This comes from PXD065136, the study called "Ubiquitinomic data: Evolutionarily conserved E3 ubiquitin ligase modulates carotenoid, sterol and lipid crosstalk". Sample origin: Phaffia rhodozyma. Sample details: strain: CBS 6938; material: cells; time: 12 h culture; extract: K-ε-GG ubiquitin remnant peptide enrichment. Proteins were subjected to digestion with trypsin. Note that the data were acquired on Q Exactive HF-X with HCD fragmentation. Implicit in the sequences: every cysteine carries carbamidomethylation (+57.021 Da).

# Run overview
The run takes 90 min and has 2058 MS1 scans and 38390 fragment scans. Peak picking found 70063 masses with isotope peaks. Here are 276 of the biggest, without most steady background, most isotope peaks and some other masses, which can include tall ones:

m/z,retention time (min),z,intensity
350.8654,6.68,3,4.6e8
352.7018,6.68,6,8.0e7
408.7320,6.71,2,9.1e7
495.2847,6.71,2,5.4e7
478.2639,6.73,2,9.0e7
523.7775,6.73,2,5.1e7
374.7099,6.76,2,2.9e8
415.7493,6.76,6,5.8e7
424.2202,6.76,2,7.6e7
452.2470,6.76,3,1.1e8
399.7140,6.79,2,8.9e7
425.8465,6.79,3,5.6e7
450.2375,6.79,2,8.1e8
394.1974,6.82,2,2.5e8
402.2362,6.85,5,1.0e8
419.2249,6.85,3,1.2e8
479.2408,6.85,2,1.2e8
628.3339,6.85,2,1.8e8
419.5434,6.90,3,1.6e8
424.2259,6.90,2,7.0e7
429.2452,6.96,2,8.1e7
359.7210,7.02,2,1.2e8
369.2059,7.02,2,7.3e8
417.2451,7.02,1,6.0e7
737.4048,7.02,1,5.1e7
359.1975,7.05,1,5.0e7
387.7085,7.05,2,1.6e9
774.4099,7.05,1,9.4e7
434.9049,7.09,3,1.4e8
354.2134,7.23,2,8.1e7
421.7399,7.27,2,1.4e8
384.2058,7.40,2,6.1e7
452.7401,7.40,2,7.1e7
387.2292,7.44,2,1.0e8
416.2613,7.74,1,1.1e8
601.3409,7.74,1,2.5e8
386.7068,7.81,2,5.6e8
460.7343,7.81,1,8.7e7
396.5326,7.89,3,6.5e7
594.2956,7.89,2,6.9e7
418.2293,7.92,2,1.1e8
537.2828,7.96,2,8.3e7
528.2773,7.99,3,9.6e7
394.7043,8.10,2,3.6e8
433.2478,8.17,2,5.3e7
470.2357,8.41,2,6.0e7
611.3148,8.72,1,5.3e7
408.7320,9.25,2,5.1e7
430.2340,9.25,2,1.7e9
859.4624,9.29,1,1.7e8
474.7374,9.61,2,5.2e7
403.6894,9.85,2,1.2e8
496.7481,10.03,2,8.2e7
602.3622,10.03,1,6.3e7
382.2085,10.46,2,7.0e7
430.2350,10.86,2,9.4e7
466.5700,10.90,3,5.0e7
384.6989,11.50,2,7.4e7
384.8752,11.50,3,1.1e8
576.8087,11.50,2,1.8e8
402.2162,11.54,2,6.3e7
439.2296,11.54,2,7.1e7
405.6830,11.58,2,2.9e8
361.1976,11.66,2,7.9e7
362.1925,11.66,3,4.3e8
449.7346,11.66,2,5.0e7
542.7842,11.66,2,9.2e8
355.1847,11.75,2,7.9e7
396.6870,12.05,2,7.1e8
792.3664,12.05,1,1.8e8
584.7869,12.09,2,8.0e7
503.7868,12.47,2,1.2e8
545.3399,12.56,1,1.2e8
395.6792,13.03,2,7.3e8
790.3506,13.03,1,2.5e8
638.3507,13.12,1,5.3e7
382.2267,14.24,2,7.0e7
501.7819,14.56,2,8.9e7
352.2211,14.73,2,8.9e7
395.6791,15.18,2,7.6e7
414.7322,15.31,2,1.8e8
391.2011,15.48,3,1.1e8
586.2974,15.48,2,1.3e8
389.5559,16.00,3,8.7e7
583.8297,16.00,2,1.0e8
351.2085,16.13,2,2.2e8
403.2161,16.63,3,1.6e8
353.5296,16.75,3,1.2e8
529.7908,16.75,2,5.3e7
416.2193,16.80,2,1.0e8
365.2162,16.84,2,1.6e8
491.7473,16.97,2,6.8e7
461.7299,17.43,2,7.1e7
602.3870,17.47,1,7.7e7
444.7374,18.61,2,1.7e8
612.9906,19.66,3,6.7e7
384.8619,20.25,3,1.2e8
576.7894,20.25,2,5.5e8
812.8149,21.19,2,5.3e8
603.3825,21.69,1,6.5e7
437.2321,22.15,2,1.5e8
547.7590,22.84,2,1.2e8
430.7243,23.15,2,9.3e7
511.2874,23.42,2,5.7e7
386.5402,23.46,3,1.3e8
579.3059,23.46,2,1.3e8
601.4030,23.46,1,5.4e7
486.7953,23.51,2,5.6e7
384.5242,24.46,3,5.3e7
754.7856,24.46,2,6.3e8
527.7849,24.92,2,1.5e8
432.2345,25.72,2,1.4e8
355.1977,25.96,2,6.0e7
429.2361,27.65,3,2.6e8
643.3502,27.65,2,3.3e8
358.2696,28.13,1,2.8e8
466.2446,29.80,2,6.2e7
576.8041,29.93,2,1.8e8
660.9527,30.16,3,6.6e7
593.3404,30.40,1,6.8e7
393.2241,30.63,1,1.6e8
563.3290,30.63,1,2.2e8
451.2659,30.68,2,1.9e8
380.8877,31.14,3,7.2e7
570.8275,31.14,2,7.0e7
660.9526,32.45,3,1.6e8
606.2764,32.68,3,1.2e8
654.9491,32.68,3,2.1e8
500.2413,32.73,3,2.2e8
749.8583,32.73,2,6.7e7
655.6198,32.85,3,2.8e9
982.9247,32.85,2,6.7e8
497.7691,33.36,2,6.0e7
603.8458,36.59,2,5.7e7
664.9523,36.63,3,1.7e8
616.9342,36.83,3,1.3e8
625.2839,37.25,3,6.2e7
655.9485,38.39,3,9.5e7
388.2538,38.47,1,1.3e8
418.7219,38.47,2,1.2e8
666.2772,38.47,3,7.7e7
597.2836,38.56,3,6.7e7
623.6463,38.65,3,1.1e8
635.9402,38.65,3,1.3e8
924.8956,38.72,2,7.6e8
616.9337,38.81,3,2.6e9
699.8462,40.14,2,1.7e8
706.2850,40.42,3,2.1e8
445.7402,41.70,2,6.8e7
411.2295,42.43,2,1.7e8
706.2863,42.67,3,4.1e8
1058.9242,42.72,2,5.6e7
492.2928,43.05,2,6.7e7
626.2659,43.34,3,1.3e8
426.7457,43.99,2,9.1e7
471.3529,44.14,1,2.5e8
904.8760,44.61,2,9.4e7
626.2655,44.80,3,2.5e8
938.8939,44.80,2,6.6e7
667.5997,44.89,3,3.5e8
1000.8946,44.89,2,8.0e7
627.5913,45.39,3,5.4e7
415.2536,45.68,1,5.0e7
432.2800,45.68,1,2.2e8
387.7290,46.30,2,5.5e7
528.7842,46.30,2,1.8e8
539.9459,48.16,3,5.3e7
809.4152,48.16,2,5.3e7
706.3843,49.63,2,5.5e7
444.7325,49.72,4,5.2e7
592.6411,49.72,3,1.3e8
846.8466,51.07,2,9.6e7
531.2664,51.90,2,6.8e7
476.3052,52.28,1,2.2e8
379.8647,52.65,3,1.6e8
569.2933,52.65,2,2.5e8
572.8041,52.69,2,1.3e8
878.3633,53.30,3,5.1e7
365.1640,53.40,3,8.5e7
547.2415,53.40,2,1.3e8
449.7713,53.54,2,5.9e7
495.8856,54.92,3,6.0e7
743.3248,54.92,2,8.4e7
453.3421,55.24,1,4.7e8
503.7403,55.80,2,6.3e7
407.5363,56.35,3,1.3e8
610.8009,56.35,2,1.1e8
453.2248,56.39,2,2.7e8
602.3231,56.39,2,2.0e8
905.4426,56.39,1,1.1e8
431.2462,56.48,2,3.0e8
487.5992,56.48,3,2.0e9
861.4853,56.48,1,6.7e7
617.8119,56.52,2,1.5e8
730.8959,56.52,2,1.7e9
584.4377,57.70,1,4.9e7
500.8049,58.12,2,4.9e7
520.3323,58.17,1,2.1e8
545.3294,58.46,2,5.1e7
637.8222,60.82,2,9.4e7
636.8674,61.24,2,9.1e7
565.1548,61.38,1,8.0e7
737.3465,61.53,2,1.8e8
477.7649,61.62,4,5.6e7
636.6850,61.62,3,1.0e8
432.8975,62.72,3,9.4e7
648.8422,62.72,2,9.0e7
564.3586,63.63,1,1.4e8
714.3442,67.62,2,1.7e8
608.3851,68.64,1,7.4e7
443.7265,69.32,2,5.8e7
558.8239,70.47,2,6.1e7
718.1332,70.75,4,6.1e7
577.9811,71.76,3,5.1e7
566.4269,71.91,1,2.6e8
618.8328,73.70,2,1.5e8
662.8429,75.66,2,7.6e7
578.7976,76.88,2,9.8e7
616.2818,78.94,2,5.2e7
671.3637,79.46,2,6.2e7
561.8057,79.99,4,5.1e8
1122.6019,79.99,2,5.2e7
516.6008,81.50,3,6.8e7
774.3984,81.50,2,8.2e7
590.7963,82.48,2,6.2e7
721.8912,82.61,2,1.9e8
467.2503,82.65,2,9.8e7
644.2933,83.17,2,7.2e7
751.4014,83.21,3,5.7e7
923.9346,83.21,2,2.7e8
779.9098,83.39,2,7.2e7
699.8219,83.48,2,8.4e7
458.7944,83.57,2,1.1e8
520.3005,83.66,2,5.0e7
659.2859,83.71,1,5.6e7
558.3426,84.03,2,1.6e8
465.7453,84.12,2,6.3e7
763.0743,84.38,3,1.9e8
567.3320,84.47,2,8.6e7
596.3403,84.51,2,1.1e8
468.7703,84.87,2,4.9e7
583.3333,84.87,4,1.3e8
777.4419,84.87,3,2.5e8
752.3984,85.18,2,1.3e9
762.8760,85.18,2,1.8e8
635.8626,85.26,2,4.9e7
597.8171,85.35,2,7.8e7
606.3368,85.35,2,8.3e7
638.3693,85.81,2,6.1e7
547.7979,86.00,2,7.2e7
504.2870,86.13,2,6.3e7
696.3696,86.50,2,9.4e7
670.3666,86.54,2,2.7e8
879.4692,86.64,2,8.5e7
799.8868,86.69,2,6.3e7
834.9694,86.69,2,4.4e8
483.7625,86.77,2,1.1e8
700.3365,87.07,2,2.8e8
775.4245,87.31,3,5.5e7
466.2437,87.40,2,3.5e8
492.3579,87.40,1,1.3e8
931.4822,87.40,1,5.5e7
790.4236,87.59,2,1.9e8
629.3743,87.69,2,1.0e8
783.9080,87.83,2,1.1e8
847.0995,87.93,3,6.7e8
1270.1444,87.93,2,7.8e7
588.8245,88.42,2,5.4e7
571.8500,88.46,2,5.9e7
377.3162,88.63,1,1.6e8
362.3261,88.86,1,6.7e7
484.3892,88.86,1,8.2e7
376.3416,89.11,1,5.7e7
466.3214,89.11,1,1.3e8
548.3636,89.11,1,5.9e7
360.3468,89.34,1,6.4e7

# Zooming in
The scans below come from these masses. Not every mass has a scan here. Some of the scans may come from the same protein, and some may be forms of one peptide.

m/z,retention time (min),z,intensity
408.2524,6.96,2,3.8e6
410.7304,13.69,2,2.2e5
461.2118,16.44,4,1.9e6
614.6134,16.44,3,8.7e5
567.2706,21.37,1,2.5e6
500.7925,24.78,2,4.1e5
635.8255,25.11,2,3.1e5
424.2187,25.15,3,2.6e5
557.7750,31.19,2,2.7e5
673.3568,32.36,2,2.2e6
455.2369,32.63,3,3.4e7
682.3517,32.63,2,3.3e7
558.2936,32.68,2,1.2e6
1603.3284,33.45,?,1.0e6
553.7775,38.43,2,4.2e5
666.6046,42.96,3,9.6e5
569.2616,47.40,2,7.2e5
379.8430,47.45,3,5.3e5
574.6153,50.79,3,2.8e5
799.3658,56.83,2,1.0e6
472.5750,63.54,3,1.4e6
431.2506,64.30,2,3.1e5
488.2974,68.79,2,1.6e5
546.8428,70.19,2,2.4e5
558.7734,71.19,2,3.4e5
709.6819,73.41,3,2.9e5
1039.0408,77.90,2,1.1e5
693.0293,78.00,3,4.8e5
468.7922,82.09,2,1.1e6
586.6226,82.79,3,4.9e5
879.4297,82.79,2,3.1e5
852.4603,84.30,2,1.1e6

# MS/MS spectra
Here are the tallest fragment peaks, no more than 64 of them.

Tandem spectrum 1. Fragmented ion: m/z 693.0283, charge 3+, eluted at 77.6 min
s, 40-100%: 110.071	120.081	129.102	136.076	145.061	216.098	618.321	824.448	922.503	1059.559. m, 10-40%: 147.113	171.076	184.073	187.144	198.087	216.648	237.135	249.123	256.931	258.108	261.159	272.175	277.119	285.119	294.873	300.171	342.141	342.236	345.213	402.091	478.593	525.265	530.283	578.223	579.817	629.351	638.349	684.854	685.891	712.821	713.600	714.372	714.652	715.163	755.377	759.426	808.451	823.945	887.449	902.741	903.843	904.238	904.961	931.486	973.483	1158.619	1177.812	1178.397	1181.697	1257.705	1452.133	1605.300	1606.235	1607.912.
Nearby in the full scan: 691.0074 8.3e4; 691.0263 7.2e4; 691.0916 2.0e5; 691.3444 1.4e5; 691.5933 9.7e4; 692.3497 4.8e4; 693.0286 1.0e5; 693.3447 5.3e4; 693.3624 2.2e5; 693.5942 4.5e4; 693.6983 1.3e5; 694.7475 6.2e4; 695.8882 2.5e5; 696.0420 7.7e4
Peak labels:
y1 +K: 147.11
y4 +TNY: 525.27
y5 +I: 638.35
y7 +GI: 808.45
y8 +N: 922.50
y9 +H: 1059.56
y9^2: 530.28
y10 +V: 1158.62
y10^2: 579.82
y11 +V: 1257.71
y11^2: 629.35
y12^2 +I: 685.89
y13^2 +F: 759.43
y14^2 +E: 823.95
y16^2 +SQ: 931.49
b2 +SG: 145.06
b3 +A: 216.10
y1-18: 129.10
b3-18: 198.09
b4-18: 285.12
VH internal: 237.14
EF-28 internal: 249.12
QE internal: 258.11
FI internal: 261.16
EF internal: 277.12
Imm-H: 110.07
Imm-F: 120.08
Imm-Y: 136.08
y14^2 iso1: 824.45
Possible identities:
- SGASQEFIVVHNGIITNYK | confident
Source protein: glutamine--fructose-6-phosphate transaminase (isomerizing) (A0A0F7SME7, Phaffia rhodozyma)

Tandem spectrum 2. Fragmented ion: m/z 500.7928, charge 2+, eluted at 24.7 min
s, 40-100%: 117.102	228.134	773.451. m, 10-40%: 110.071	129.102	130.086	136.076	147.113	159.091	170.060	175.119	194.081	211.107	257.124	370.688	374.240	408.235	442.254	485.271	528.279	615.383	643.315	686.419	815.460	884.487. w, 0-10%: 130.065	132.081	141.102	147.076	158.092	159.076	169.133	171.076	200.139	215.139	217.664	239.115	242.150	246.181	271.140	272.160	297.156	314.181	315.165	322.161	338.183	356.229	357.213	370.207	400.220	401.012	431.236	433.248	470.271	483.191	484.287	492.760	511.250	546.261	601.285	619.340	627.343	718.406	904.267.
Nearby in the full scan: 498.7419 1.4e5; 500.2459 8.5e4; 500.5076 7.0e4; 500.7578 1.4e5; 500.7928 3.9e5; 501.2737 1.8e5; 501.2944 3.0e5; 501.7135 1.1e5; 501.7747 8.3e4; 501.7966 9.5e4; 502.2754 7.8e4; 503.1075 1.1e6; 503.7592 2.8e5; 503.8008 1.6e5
Peak labels:
y1 +K: 147.11
y2 +V: 246.18
y3 +Q: 374.24
y5 +LQ: 615.38
y6 +A: 686.42
y7 +S: 773.45
b2 +VQ: 228.13
b3 +S: 315.17
b6 +ALQ: 627.34
y1-18: 129.10
y1-17: 130.09
y3-18: 356.23
y3-17: 357.21
y4-18: 484.29
y4-17: 485.27
y8-17: 884.49
y8-18^2: 442.25
b2-17: 211.11
b3-18: 297.16
a2: 200.14
SA internal: 159.08
LQ internal: 242.15
QQ internal: 257.12
SAL internal: 272.16
LQQ internal: 370.21
QSAL internal: 400.22
Possible identities:
- VQSALQQVK | confident
Source protein: glutamine--fructose-6-phosphate transaminase (isomerizing) (A0A0F7SME7, Phaffia rhodozyma)

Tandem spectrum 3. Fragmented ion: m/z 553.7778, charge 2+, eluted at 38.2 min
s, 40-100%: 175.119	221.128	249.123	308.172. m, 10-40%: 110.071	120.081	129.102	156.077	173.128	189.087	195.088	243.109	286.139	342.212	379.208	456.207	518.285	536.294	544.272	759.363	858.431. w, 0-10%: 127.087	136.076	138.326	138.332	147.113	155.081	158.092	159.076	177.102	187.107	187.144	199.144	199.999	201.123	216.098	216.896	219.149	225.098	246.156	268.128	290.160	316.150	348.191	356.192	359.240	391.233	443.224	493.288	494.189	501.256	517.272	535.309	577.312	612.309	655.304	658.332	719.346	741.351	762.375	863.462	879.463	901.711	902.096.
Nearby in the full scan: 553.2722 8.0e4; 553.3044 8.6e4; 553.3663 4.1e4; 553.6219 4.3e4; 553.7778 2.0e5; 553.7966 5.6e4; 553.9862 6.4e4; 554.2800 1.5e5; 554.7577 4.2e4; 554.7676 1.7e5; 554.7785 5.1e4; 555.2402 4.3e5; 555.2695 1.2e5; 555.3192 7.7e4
Peak labels:
y1 +H: 156.08
y2 +S: 243.11
y3 +I: 356.19
y4 +S: 443.22
y5 +T: 544.27
y7 +SQ: 759.36
y8 +V: 858.43
b2 +TF: 249.12
b3 +V: 348.19
y2-18: 225.10
y6-17: 655.30
y7-18: 741.35
a2: 221.13
Imm-H: 110.07
Imm-F: 120.08
Possible identities:
- TFVSQTSISH | confident
Source protein: glutamine--fructose-6-phosphate transaminase (isomerizing) (A0A0F7SME7, Phaffia rhodozyma)

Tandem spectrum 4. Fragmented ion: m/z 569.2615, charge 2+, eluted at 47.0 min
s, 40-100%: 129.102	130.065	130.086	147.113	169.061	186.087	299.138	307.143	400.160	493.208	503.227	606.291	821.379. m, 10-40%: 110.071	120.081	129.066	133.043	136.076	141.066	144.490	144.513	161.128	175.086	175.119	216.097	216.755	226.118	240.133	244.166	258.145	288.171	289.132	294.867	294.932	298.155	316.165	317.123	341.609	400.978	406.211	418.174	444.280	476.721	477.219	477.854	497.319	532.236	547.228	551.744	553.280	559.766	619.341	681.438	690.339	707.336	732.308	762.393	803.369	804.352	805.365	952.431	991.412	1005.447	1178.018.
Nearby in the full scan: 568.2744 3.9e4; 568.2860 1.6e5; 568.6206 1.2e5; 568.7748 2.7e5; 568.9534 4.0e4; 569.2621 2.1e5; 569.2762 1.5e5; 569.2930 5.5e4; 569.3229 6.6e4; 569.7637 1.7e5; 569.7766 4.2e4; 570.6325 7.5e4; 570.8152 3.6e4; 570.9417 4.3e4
Peak labels:
y1 +K: 147.11
y3 +MQ: 406.21
y4 +F: 553.28
y5 +H: 690.34
y6 +D: 805.37
y7 +F: 952.43
y7^2: 476.72
b2 +GQ: 186.09
b6: 732.31
b8 +MQ: 991.41
y1-18: 129.10
y1-17: 130.09
y2-17: 258.15
y8-17^2: 532.24
b2-17: 169.06
FDH internal: 400.16
FDHF internal: 547.23
Imm-H: 110.07
Imm-F: 120.08
y7^2 iso1: 477.22
Possible identities:
- GQFDHFMQK | confident
Source protein: glutamine--fructose-6-phosphate transaminase (isomerizing) (A0A0F7SME7, Phaffia rhodozyma)

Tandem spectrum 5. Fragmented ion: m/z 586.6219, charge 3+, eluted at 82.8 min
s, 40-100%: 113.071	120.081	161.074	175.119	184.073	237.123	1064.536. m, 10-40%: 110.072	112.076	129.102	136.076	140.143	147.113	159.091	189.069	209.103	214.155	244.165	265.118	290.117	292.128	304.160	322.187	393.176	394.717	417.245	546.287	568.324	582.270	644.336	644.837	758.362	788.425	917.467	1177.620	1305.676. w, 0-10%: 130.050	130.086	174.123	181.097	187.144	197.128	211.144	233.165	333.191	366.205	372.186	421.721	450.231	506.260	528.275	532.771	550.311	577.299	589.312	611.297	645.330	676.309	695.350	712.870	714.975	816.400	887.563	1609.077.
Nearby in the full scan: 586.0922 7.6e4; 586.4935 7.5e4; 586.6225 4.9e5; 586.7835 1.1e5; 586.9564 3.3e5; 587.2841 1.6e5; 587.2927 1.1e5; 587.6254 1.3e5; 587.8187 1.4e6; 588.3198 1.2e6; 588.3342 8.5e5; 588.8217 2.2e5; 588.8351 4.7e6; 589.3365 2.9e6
Peak labels:
y1 +R: 175.12
y2 +E: 304.16
y3 +I: 417.25
y4 +E: 546.29
y5 +K(+114.04): 788.43
y5^2: 394.72
y6 +E: 917.47
y7 +F: 1064.54
y7^2: 532.77
y8 +L: 1177.62
y8^2: 589.31
y9 +Q: 1305.68
b2 +GM: 189.07
b3 +T: 290.12
y4-18: 528.28
y6-18^2: 450.23
y9-18^2: 644.34
b6-18: 676.31
a2: 161.07
TY-28 internal: 237.12
TY internal: 265.12
YQ internal: 292.13
EK(+114.04) internal: 372.19
TYQ internal: 393.18
TYQL internal: 506.26
Imm-F: 120.08
Imm-Y: 136.08
y9-18^2 iso1: 644.84
Possible identities:
- GMTYQLFEK(+114.04)EIER | confident
Source protein: Non-ribosomal peptide synthetase/alpha-aminoadipate reductase and related enzymes (A0A0F7SGD0, Phaffia rhodozyma)

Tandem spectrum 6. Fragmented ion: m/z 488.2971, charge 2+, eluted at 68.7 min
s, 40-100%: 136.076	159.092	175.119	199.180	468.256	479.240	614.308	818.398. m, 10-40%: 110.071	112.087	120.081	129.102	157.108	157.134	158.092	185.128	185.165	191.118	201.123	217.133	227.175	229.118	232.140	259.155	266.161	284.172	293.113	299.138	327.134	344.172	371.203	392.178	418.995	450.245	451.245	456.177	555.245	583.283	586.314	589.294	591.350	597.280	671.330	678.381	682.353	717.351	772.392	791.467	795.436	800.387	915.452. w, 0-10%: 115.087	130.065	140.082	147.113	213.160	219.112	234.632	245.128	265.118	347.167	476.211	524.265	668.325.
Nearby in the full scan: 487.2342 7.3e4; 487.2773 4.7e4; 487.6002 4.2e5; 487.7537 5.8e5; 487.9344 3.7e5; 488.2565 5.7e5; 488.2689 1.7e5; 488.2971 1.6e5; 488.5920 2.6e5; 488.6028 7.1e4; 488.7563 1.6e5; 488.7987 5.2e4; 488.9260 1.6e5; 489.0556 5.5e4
Peak labels:
y1 +K: 147.11
y5: 591.35
y6 +S: 678.38
y7 +L: 791.47
b2 +AL: 185.13
y1-18: 129.10
y2-17: 201.12
a2: 157.13
Imm-Y: 136.08
Possible identities:
- ALLSPLYAK | confident
Source protein: Translocation protein SEC62 (A0A0F7SE39, Phaffia rhodozyma)

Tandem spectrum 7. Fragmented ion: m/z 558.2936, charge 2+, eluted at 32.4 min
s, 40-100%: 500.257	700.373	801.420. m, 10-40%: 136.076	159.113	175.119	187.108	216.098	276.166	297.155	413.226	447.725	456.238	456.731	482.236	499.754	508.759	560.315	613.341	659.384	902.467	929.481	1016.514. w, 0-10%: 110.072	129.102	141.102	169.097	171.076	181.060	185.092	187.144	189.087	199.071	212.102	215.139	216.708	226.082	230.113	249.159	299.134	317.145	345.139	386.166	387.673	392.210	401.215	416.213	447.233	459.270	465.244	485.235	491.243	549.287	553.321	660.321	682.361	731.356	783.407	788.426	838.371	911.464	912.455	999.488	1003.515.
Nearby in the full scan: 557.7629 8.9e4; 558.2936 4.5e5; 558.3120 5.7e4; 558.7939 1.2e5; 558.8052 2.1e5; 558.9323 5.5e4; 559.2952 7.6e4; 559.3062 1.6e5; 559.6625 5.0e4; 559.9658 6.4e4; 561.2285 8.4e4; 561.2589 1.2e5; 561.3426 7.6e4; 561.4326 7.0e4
Peak labels:
y1 +R: 175.12
y2 +T: 276.17
y3 +H: 413.23
y4 +S: 500.26
y5 +I: 613.34
y6 +S: 700.37
y7 +T: 801.42
y7^2: 401.22
y8 +Q: 929.48
y8^2: 465.24
y9 +S: 1016.51
y9^2: 508.76
b2 +VS: 187.11
b4 +QT: 416.21
y6-18: 682.36
y7-18: 783.41
y7-18^2: 392.21
y8-18: 911.46
y8-17: 912.46
y8-18^2: 456.24
y8-17^2: 456.73
y9-17: 999.49
y9-18^2: 499.75
b2-18: 169.10
b3-18: 297.16
b5-18: 485.24
a2: 159.11
precursor-18^2: 549.29
TS-18 internal: 171.08
TS internal: 189.09
QT-18 internal: 212.10
SQ internal: 216.10
QT internal: 230.11
SQT-18 internal: 299.13
SQT internal: 317.15
Imm-H: 110.07
Possible identities:
- VSQTSISHTR | confident
Source protein: glutamine--fructose-6-phosphate transaminase (isomerizing) (A0A0F7SME7, Phaffia rhodozyma)

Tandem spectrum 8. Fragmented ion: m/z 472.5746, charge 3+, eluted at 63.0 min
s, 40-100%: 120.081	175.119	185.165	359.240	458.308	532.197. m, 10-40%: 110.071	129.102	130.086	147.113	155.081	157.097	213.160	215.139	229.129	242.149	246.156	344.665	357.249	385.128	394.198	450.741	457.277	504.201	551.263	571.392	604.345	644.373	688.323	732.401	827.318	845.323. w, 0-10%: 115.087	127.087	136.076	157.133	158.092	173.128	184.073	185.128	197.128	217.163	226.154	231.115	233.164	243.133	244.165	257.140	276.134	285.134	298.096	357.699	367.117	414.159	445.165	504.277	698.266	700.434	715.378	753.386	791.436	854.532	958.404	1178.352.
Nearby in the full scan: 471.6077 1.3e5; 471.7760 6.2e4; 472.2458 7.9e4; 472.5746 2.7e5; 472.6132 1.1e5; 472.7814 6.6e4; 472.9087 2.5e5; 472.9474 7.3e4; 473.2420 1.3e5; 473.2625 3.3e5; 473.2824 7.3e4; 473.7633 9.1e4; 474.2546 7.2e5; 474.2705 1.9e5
Peak labels:
y1 +R: 175.12
y2 +A: 246.16
y3 +I: 359.24
y4 +V: 458.31
y5 +I: 571.39
y6 +E: 700.43
b3 +SCH: 385.13
b4 +F: 532.20
b7 +PSE: 845.32
b8 +I: 958.40
y1-17: 158.09
y2-17: 229.13
b3-18: 367.12
b6-18: 698.27
b7-18: 827.32
b7-18^2: 414.16
a4: 504.20
IA-28 internal: 157.13
IA internal: 185.13
IV-28 internal: 185.17
IV internal: 213.16
EI-28 internal: 215.14
EI internal: 243.13
HF-28 internal: 257.14
HF internal: 285.13
CH internal: 298.10
CHF internal: 445.17
Imm-H: 110.07
Imm-F: 120.08
Possible identities:
- SCHFPSEIVIAR | confident
Source protein: glutamine--fructose-6-phosphate transaminase (isomerizing) (A0A0F7SME7, Phaffia rhodozyma)

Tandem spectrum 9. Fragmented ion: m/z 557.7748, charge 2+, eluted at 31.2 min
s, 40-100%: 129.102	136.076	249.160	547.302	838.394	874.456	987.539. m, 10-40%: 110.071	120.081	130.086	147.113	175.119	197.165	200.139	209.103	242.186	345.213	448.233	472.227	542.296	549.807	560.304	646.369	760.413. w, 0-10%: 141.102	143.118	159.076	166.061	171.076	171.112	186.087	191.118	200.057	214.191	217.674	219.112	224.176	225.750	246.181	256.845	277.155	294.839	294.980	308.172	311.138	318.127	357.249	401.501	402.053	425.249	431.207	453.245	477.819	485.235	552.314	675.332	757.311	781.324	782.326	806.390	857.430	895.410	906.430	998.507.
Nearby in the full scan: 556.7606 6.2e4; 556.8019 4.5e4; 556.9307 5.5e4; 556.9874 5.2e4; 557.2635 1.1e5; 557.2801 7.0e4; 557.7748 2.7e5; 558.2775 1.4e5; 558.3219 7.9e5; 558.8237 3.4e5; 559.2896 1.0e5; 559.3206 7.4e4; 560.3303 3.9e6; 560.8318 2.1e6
Peak labels:
y1 +K: 147.11
y3 +PT: 345.21
y5 +SQ: 560.30
y6 +D: 675.33
y7 +Y: 838.39
b2 +YI: 277.16
y1-18: 129.10
y1-17: 130.09
y5-18: 542.30
a2: 249.16
Imm-Y: 136.08
Possible identities:
- YIYDSQPTK | confident
Source protein: glutamine--fructose-6-phosphate transaminase (isomerizing) (A0A0F7SME7, Phaffia rhodozyma)
Another precursor seems to contribute: KINNVVLCR, charge 2, m/z 558.32; its peaks: y1 175.12, b2 242.19, y3 448.23, y4 547.30, y5 646.37, y6 760.41, y7 874.46, y8 987.54

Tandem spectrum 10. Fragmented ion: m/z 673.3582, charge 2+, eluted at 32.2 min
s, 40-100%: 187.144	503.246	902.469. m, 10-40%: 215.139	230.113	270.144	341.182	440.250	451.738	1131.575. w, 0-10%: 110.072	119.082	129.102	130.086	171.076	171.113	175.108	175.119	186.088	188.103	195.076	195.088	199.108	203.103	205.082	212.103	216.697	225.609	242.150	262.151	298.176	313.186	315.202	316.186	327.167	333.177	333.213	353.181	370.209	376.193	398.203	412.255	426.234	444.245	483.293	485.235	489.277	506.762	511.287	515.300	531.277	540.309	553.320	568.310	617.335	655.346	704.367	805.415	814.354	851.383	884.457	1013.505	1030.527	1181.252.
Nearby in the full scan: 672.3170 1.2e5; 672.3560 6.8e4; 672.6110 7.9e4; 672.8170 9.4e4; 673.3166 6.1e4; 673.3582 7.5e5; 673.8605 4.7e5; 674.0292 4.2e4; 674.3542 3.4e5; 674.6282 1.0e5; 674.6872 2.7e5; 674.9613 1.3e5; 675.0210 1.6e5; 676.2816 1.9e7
Peak labels:
y1 +R: 175.12
y2 +S: 262.15
y3 +N: 376.19
y4 +L: 489.28
y5 +Q: 617.34
y6 +S: 704.37
y7 +T: 805.42
y8 +P: 902.47
y8^2: 451.74
y9 +Q: 1030.53
y10 +T: 1131.58
b2 +TI: 215.14
b3 +T: 316.19
b4 +Q: 444.25
y8-18: 884.46
y9-17: 1013.51
y9-18^2: 506.76
b3-18: 298.18
b4-18: 426.23
a2: 187.14
PT-28 internal: 171.11
PT internal: 199.11
TQ-18 internal: 212.10
TQ internal: 230.11
QL internal: 242.15
TQP internal: 327.17
ITQP internal: 440.25
Possible identities:
- TITQPTSQLNSR | confident
Source protein: Non-ribosomal peptide synthetase/alpha-aminoadipate reductase and related enzymes (A0A0F7SGD0, Phaffia rhodozyma)

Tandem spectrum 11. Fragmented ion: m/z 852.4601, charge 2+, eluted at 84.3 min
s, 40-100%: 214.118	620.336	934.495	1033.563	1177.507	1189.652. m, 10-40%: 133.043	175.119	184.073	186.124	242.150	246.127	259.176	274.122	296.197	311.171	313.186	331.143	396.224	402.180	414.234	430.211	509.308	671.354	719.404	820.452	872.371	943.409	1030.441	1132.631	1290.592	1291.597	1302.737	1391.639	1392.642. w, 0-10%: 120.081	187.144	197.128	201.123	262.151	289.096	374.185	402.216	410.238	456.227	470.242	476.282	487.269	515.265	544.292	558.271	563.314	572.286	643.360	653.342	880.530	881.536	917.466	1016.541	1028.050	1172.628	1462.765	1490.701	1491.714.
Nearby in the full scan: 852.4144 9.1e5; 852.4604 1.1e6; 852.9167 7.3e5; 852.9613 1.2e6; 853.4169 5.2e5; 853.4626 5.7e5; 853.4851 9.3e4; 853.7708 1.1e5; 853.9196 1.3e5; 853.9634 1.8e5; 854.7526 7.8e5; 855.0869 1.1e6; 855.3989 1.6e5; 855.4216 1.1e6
Peak labels:
y1 +R: 175.12
y2 +S: 262.15
y4 +TI: 476.28
y5 +S: 563.31
y6 +G: 620.34
y7 +V: 719.40
y8 +T: 820.45
y9 +N: 934.50
y10 +V: 1033.56
y11 +V: 1132.63
y12 +G: 1189.65
y13 +L: 1302.74
y14 +C: 1462.77
b3 +GAL: 242.15
b4 +C: 402.18
b5 +L: 515.27
b6 +G: 572.29
b7 +V: 671.35
y8-17^2: 402.22
y9-17: 917.47
y10-17: 1016.54
y12-17: 1172.63
y13-17^2: 643.36
b7-18: 653.34
a4: 374.19
a5: 487.27
a6: 544.29
VN-28 internal: 186.12
TV internal: 201.12
VN internal: 214.12
LC-28 internal: 246.13
LC internal: 274.12
VVN internal: 313.19
CLG internal: 331.14
VVNT internal: 414.23
CLGV internal: 430.21
Imm-C(cam): 133.04
Possible identities:
- GALCLGVVNTVGSTISR | confident
Source protein: glutamine--fructose-6-phosphate transaminase (isomerizing) (A0A0F7SME7, Phaffia rhodozyma)

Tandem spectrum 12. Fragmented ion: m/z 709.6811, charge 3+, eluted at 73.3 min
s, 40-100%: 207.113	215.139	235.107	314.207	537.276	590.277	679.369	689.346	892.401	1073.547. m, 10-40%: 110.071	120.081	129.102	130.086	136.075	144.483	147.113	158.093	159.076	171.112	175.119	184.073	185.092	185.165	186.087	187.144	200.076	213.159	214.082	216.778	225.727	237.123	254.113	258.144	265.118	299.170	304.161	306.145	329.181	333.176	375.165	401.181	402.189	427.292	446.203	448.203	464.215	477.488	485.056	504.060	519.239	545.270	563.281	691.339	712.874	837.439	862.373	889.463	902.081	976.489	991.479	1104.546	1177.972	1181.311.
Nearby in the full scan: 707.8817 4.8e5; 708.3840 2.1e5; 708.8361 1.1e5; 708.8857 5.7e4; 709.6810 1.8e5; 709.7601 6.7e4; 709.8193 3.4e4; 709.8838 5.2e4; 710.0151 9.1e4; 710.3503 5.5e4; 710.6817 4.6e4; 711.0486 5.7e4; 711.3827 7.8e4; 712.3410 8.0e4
Peak labels:
y1 +K: 147.11
y3 +GE: 333.18
y4 +D: 448.20
y5 +A: 519.24
y6 +A: 590.28
y7 +V: 689.35
y9 +SI: 889.46
y10 +S: 976.49
y11 +P: 1073.55
y11^2: 537.28
b2 +SF: 235.11
b3 +A: 306.15
b5 +SA: 464.22
b6 +V: 563.28
y1-18: 129.10
y1-17: 130.09
y2-18: 258.14
b4-18: 375.17
b5-18: 446.20
b6-18: 545.27
a2: 207.11
AS internal: 159.08
AV internal: 171.11
PS internal: 185.09
IV-28 internal: 185.17
IV internal: 213.16
ASAV internal: 329.18
Imm-F: 120.08
Possible identities:
- SFASAVASSGSTPSSIVAADGEK picked at isotope +1 | confident
Source protein: Translocation protein SEC62 (A0A0F7SE39, Phaffia rhodozyma)

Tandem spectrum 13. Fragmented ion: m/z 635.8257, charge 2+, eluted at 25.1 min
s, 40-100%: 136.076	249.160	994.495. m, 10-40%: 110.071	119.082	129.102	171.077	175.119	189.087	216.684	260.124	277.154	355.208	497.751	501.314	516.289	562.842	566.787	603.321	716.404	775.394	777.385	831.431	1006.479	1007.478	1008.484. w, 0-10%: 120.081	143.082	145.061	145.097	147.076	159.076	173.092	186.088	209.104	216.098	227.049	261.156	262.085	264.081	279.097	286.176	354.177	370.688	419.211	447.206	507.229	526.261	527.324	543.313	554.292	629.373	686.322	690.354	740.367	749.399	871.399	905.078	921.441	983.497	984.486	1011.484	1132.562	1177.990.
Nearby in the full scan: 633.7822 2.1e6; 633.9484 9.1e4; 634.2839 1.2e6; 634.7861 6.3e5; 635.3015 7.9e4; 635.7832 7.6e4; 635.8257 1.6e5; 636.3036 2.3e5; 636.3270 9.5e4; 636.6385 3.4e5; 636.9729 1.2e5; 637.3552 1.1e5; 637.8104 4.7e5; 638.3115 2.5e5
Relative to scan 9, the neutral mass is about 156.10 Da heavier. The peaks in common include that scan's b2. Moved by the same mass: that scan's y3 to 501.31 (y4 here), y5 to 716.40 (y6 here), y6 to 831.43 (y7 here), y7 to 994.50 (y8 here).
Peak labels:
y1 +R: 175.12
y4 +PTK: 501.31
y5 +Q: 629.37
y6 +S: 716.40
y7 +D: 831.43
y8 +Y: 994.50
y8^2: 497.75
y9^2 +I: 554.29
b2 +YI: 277.15
a2: 249.16
SQ internal: 216.10
YD internal: 279.10
Imm-Y: 136.08
Possible identities:
- YIYDSQPTKR | confident
Source protein: glutamine--fructose-6-phosphate transaminase (isomerizing) (A0A0F7SME7, Phaffia rhodozyma)

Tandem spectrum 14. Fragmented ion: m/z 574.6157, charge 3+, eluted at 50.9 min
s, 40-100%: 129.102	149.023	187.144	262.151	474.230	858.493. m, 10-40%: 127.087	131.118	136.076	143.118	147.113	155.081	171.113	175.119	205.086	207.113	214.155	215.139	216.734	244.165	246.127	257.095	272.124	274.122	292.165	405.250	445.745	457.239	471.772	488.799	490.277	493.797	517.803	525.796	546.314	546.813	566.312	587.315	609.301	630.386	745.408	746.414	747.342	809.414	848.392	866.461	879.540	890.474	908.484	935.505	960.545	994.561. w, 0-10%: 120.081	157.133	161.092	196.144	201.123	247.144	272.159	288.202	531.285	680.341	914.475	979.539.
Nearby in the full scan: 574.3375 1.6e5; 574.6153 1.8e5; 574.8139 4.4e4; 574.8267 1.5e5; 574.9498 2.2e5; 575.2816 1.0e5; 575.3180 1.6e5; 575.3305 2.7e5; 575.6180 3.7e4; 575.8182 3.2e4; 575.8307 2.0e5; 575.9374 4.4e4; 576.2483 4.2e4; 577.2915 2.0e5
Peak labels:
y1 +R: 175.12
y2 +S: 262.15
y5 +LPD: 587.32
y6 +C: 747.34
y7 +T: 848.39
b2 +IC: 274.12
a2: 246.13
Possible identities:
- ICLSASK(+114.04)TCLPDSR | confident
Source protein: Non-ribosomal peptide synthetase/alpha-aminoadipate reductase and related enzymes (A0A0F7SGD0, Phaffia rhodozyma)
Another precursor seems to contribute: YKIDVLSSPK, charge 2, m/z 575.33; its peaks: y1 147.11, y2 244.17, b2 292.17, b3 405.25, y6 630.39, y7 745.41, y8 858.49

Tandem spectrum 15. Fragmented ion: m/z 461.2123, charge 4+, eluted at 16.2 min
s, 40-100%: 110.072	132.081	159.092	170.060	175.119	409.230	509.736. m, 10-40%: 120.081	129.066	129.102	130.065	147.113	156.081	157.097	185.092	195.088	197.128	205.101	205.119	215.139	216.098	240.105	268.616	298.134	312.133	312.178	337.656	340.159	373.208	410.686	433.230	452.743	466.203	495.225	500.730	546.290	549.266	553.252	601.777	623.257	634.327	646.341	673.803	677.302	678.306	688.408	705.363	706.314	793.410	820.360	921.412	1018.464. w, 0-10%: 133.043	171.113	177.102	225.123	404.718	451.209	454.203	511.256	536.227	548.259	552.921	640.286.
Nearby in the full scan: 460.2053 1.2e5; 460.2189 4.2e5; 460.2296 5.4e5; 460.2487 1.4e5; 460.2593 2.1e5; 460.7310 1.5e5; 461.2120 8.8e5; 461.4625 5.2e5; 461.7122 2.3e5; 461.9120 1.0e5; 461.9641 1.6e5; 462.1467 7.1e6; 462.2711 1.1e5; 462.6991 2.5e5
Peak labels:
y1 +R: 175.12
y2 +H: 312.18
y3 +P: 409.23
y3^2: 205.12
y4 +H: 546.29
y5 +C: 706.31
y6 +N: 820.36
y6^2: 410.69
y8 +PT: 1018.46
y8^2: 509.74
y8^3: 340.16
y10^2 +PS: 601.78
y12^2 +GS: 673.80
y13^3 +H: 495.23
b5: 553.25
b6 +S: 640.29
b9 +PSP: 921.41
y8-18^2: 500.73
SP-28 internal: 157.10
SP internal: 185.09
HG internal: 195.09
TN internal: 216.10
Imm-H: 110.07
Imm-C(cam): 133.04
Imm-W: 159.09
Possible identities:
- WATHGSPSPTNCHPHR | confident
Source protein: glutamine--fructose-6-phosphate transaminase (isomerizing) (A0A0F7SME7, Phaffia rhodozyma)

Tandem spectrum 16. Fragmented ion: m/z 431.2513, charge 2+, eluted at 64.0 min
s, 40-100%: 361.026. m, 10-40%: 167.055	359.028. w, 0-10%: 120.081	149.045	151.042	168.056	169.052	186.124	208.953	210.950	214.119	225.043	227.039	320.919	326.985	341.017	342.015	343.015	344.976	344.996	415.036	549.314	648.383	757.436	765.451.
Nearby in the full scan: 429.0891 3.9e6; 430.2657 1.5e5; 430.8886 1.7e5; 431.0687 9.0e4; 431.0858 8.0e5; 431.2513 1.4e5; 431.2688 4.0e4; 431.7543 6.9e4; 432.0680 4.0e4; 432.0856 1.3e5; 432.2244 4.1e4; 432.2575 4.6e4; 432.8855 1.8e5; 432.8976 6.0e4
Peak labels:
y4: 549.31
y5 +V: 648.38
b2 +NV: 214.12
a2: 186.12
Imm-F: 120.08
Possible identities:
- NVVNFLR | probable
Source protein: Translocation protein SEC62 (A0A0F7SE39, Phaffia rhodozyma)

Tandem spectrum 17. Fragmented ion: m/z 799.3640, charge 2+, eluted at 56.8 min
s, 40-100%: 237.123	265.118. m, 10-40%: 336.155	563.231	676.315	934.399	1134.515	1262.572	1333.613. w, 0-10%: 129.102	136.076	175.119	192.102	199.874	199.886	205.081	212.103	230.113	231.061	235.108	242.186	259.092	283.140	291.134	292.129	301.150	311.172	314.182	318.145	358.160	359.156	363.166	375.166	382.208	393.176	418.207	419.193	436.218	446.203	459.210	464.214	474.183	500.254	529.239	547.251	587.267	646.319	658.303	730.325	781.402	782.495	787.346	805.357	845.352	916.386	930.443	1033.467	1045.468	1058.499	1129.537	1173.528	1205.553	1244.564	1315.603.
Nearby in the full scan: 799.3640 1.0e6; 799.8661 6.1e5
Peak labels:
y2 +DA: 205.08
y5 +KDD: 563.23
y6 +I: 676.32
y7 +E: 805.36
y8 +E: 934.40
y9 +V: 1033.47
y10 +T: 1134.52
y11 +A: 1205.55
y12 +G: 1262.57
y13 +A: 1333.61
b2 +TY: 265.12
b3 +A: 336.16
b4 +G: 393.18
b5 +A: 464.21
y6-18: 658.30
y7-18: 787.35
y8-18: 916.39
y12-18: 1244.56
y13-18: 1315.60
b3-18: 318.15
b4-18: 375.17
b5-18: 446.20
b6-18: 547.25
b7-18: 646.32
a2: 237.12
a5: 436.22
GAT-18 internal: 212.10
GAT internal: 230.11
DD internal: 231.06
YA internal: 235.11
IK internal: 242.19
EE internal: 259.09
YAG internal: 292.13
AGAT internal: 301.15
VEE internal: 358.16
KDD internal: 359.16
YAGA internal: 363.17
TVEE internal: 459.21
KDDD internal: 474.18
Imm-Y: 136.08
Possible identities:
- TYAGATVEEIKDDDA | confident
Source protein: Translocation protein SEC62 (A0A0F7SE39, Phaffia rhodozyma)

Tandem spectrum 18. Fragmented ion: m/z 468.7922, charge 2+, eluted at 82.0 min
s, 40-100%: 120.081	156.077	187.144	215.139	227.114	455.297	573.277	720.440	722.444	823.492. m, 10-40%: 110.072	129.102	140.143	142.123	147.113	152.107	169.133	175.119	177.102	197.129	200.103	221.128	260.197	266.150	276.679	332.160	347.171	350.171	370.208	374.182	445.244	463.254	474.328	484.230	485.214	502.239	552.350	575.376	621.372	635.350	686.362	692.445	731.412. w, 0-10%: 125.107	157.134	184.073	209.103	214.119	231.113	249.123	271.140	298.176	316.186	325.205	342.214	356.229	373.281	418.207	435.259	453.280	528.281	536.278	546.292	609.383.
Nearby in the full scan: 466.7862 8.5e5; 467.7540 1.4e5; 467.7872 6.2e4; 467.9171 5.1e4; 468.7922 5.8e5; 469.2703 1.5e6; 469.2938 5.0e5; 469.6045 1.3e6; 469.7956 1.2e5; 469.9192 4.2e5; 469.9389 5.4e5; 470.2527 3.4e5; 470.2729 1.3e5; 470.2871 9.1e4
Peak labels:
y1 +K: 147.11
y2 +I: 260.20
y3 +L: 373.28
y4 +T: 474.33
y5 +T: 575.38
y6 +F: 722.44
y7 +T: 823.49
b2 +LT: 215.14
b4 +FT: 463.25
y1-18: 129.10
b2-18: 197.13
b4-18: 445.24
b5-18: 546.29
a2: 187.14
a4: 435.26
TTL-18 internal: 298.18
TTL internal: 316.19
TFT-18 internal: 332.16
TFT internal: 350.17
Imm-F: 120.08
Possible identities:
- LTFTTLIK | confident
Source protein: glutamine--fructose-6-phosphate transaminase (isomerizing) (A0A0F7SME7, Phaffia rhodozyma)

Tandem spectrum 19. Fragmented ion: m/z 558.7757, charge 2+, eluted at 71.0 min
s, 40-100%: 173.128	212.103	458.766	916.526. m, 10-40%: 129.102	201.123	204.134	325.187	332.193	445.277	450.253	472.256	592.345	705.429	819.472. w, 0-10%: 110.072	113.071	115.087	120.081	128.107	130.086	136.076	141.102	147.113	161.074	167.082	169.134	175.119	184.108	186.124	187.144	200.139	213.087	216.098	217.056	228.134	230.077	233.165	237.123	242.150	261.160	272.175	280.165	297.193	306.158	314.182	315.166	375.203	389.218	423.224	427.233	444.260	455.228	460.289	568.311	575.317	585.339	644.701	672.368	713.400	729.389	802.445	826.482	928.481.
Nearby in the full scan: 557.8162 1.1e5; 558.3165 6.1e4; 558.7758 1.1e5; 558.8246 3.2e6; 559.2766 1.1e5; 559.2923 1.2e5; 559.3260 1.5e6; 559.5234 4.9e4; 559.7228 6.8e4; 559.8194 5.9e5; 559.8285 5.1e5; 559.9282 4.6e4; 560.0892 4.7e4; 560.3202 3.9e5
Peak labels: none
Possible identities: no reliable match
Some peaks fit a peptide that may have been co-isolated: TVPNIFIQGK, charge 2, m/z 558.82; its peaks: y1 147.11, b2 201.12, y2 204.13, y3 332.19, y4 445.28, y5 592.35, b6 672.37, y6 705.43, y7 819.47, y8 916.53

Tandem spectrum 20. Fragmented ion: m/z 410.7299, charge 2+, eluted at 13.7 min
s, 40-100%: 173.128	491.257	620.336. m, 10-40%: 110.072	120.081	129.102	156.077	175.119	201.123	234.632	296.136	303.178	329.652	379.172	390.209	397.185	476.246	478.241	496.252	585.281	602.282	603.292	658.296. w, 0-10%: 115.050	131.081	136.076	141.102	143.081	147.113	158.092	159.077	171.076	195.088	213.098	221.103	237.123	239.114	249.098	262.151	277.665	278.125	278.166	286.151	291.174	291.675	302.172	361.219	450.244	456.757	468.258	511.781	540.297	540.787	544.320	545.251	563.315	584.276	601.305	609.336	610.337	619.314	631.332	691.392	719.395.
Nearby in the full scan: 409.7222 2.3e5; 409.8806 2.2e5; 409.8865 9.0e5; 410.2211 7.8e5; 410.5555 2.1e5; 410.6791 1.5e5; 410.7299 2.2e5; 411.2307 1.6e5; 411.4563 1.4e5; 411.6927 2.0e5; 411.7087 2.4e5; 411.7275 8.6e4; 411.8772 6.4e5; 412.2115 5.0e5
Relative to scan 11, the neutral mass is about 883.46 Da lighter. Shared peaks include scan 11's y1, y2, y5 and y6.
Peak labels:
y1 +R: 175.12
y2 +S: 262.15
y5 +STI: 563.32
y6 +G: 620.34
b2 +TV: 201.12
y1-17: 158.09
a2: 173.13
STI internal: 302.17
Possible identities:
- TVGSTISR | probable
Source protein: glutamine--fructose-6-phosphate transaminase (isomerizing) (A0A0F7SME7, Phaffia rhodozyma)

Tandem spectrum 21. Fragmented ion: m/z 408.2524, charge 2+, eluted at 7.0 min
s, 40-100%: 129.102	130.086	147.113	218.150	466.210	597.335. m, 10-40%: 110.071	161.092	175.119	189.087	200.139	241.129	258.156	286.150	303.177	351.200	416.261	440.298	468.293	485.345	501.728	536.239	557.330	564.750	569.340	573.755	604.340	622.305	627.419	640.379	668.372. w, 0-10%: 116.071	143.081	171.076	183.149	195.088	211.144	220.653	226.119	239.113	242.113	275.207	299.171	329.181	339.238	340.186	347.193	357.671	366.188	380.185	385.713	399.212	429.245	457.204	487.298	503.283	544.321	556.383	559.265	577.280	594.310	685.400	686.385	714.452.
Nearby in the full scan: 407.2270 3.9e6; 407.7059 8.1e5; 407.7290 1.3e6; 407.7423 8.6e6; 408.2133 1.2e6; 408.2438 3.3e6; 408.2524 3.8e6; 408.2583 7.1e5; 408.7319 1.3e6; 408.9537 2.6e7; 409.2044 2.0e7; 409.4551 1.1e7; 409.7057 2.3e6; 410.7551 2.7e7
Peak labels:
y1 +K: 147.11
y2 +K: 275.21
y4 +PI: 485.35
y5 +A: 556.38
y6 +A: 627.42
y7 +S: 714.45
b2 +TS: 189.09
y1-18: 129.10
y1-17: 130.09
b2-18: 171.08
b3-18: 242.11
a2: 161.09
Possible identities:
- TSAAPIKK | confident
Source protein: Uncharacterized conserved protein (A0A0F7SUR5, Phaffia rhodozyma)

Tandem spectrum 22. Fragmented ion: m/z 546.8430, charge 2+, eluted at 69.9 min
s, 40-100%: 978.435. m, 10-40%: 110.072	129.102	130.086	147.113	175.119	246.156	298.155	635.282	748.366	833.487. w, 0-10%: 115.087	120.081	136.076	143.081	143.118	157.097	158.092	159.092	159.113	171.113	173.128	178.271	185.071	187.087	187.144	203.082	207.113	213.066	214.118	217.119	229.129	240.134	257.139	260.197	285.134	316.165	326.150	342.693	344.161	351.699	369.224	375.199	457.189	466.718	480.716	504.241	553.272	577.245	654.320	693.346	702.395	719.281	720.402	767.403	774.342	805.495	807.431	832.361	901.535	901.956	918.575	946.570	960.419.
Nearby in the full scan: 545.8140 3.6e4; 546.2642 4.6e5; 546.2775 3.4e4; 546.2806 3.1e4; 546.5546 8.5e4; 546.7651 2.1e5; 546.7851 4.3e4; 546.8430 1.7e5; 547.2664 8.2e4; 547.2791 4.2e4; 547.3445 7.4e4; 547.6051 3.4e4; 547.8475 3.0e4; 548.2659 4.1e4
Peak labels:
y1 +K: 147.11
y2 +I: 260.20
b6: 720.40
b7 +L: 833.49
b8 +I: 946.57
y1-18: 129.10
y1-17: 130.09
b6-18: 702.40
b6-18^2: 351.70
a7: 805.50
a8: 918.58
Imm-F: 120.08
Possible identities:
- RLTFTTLIK | possible
Source protein: glutamine--fructose-6-phosphate transaminase (isomerizing) (A0A0F7SME7, Phaffia rhodozyma), if the peptide is right

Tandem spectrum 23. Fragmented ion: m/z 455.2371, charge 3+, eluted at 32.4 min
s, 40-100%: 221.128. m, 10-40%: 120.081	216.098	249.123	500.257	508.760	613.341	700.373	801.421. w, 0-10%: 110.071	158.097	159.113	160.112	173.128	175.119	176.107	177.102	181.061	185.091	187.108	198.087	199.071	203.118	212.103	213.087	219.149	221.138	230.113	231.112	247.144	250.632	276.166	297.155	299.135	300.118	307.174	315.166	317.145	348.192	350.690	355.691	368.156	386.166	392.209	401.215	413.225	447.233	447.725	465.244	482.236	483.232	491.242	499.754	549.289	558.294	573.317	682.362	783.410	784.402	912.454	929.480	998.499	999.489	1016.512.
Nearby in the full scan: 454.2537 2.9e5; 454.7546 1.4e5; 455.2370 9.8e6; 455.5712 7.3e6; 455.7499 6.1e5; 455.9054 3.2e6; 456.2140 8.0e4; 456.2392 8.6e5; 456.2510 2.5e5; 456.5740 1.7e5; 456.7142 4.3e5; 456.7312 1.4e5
Against scan 7, this peptide measures about 248.12 Da heavier. Shared peaks include that scan's y5, y6, y7, y7^2, y8, y8^2, y9 and y9^2.
Peak labels:
y1 +R: 175.12
y2 +T: 276.17
y3 +H: 413.23
y4 +S: 500.26
y4^2: 250.63
y5 +I: 613.34
y5^2: 307.17
y6 +S: 700.37
y6^2: 350.69
y7 +T: 801.42
y7^2: 401.22
y8 +Q: 929.48
y8^2: 465.24
y9 +S: 1016.51
y9^2: 508.76
y10^2 +V: 558.29
b2 +TF: 249.12
b3 +V: 348.19
y4-17: 483.23
y6-18: 682.36
y7-18: 783.41
y7-18^2: 392.21
y8-17: 912.45
y9-18: 998.50
y9-17: 999.49
y9-18^2: 499.75
y10-18^2: 549.29
b2-18: 231.11
a2: 221.13
VS-28 internal: 159.11
VS internal: 187.11
SQ-18 internal: 198.09
QT-18 internal: 212.10
SQ internal: 216.10
FV-28 internal: 219.15
QT internal: 230.11
FV internal: 247.14
VSQ-18 internal: 297.16
SQT-18 internal: 299.14
VSQ internal: 315.17
SQT internal: 317.15
Imm-H: 110.07
Imm-F: 120.08
Possible identities:
- TFVSQTSISHTR | confident
Source protein: glutamine--fructose-6-phosphate transaminase (isomerizing) (A0A0F7SME7, Phaffia rhodozyma)

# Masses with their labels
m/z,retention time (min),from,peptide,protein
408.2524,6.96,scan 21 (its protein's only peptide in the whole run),TSAAPIKK,Uncharacterized conserved protein (A0A0F7SUR5) (rests on one peptide)
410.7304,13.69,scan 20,TVGSTISR,glutamine--fructose-6-phosphate transaminase (isomerizing) (A0A0F7SME7)
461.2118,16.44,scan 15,WATHGSPSPTNCHPHR,glutamine--fructose-6-phosphate transaminase (isomerizing) (A0A0F7SME7)
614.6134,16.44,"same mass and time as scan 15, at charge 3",WATHGSPSPTNCHPHR,glutamine--fructose-6-phosphate transaminase (isomerizing) (A0A0F7SME7)
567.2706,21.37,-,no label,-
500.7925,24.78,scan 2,VQSALQQVK,glutamine--fructose-6-phosphate transaminase (isomerizing) (A0A0F7SME7)
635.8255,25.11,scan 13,YIYDSQPTKR,glutamine--fructose-6-phosphate transaminase (isomerizing) (A0A0F7SME7)
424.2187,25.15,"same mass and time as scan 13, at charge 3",YIYDSQPTKR,glutamine--fructose-6-phosphate transaminase (isomerizing) (A0A0F7SME7)
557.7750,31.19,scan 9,YIYDSQPTK,glutamine--fructose-6-phosphate transaminase (isomerizing) (A0A0F7SME7)
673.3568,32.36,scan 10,TITQPTSQLNSR,Non-ribosomal peptide synthetase/alpha-aminoadipate reductase and related enzymes (A0A0F7SGD0)
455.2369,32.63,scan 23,TFVSQTSISHTR,glutamine--fructose-6-phosphate transaminase (isomerizing) (A0A0F7SME7)
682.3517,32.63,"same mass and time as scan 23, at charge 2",TFVSQTSISHTR,glutamine--fructose-6-phosphate transaminase (isomerizing) (A0A0F7SME7)
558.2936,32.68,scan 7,VSQTSISHTR,glutamine--fructose-6-phosphate transaminase (isomerizing) (A0A0F7SME7)
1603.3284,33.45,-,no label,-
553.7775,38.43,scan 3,TFVSQTSISH,glutamine--fructose-6-phosphate transaminase (isomerizing) (A0A0F7SME7)
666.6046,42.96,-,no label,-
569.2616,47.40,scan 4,GQFDHFMQK,glutamine--fructose-6-phosphate transaminase (isomerizing) (A0A0F7SME7)
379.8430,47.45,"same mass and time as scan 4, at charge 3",GQFDHFMQK,glutamine--fructose-6-phosphate transaminase (isomerizing) (A0A0F7SME7)
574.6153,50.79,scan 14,ICLSASK(+114.04)TCLPDSR,Non-ribosomal peptide synthetase/alpha-aminoadipate reductase and related enzymes (A0A0F7SGD0)
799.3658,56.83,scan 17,TYAGATVEEIKDDDA,Translocation protein SEC62 (A0A0F7SE39)
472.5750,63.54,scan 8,SCHFPSEIVIAR,glutamine--fructose-6-phosphate transaminase (isomerizing) (A0A0F7SME7)
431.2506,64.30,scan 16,NVVNFLR,Translocation protein SEC62 (A0A0F7SE39)
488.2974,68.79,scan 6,ALLSPLYAK,Translocation protein SEC62 (A0A0F7SE39)
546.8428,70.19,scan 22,RLTFTTLIK (uncertain),"glutamine--fructose-6-phosphate transaminase (isomerizing) (A0A0F7SME7), if the peptide is right"
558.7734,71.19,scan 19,no label,-
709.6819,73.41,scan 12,SFASAVASSGSTPSSIVAADGEK picked at isotope +1,Translocation protein SEC62 (A0A0F7SE39)
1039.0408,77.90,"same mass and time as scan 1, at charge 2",SGASQEFIVVHNGIITNYK,glutamine--fructose-6-phosphate transaminase (isomerizing) (A0A0F7SME7)
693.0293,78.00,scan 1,SGASQEFIVVHNGIITNYK,glutamine--fructose-6-phosphate transaminase (isomerizing) (A0A0F7SME7)
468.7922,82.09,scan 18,LTFTTLIK,glutamine--fructose-6-phosphate transaminase (isomerizing) (A0A0F7SME7)
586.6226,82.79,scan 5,GMTYQLFEK(+114.04)EIER,Non-ribosomal peptide synthetase/alpha-aminoadipate reductase and related enzymes (A0A0F7SGD0)
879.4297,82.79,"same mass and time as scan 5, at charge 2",GMTYQLFEK(+114.04)EIER,Non-ribosomal peptide synthetase/alpha-aminoadipate reductase and related enzymes (A0A0F7SGD0)
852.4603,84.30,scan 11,GALCLGVVNTVGSTISR,glutamine--fructose-6-phosphate transaminase (isomerizing) (A0A0F7SME7)

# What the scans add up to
- Scans 1, 2, 3, 4, 7, 8, 9, 11, 13, 15, 18, 20 and 23: 13 peptides of glutamine--fructose-6-phosphate transaminase (isomerizing) (A0A0F7SME7, Phaffia rhodozyma). These scans cover residues 75-121, 149-166, 182-193, 329-337, 450-466 and 613-621 of its 691 residues. Scan 22 may belong here too.
- Scans 5, 10 and 14: 3 peptides of Non-ribosomal peptide synthetase/alpha-aminoadipate reductase and related enzymes (A0A0F7SGD0, Phaffia rhodozyma). These scans cover residues 537-549, 812-823 and 868-881 of its 1073 residues.
- Scans 6, 12, 16 and 17: 4 peptides of Translocation protein SEC62 (A0A0F7SE39, Phaffia rhodozyma). These scans cover residues 36-42, 70-78, 253-275 and 282-296 of its 296 residues.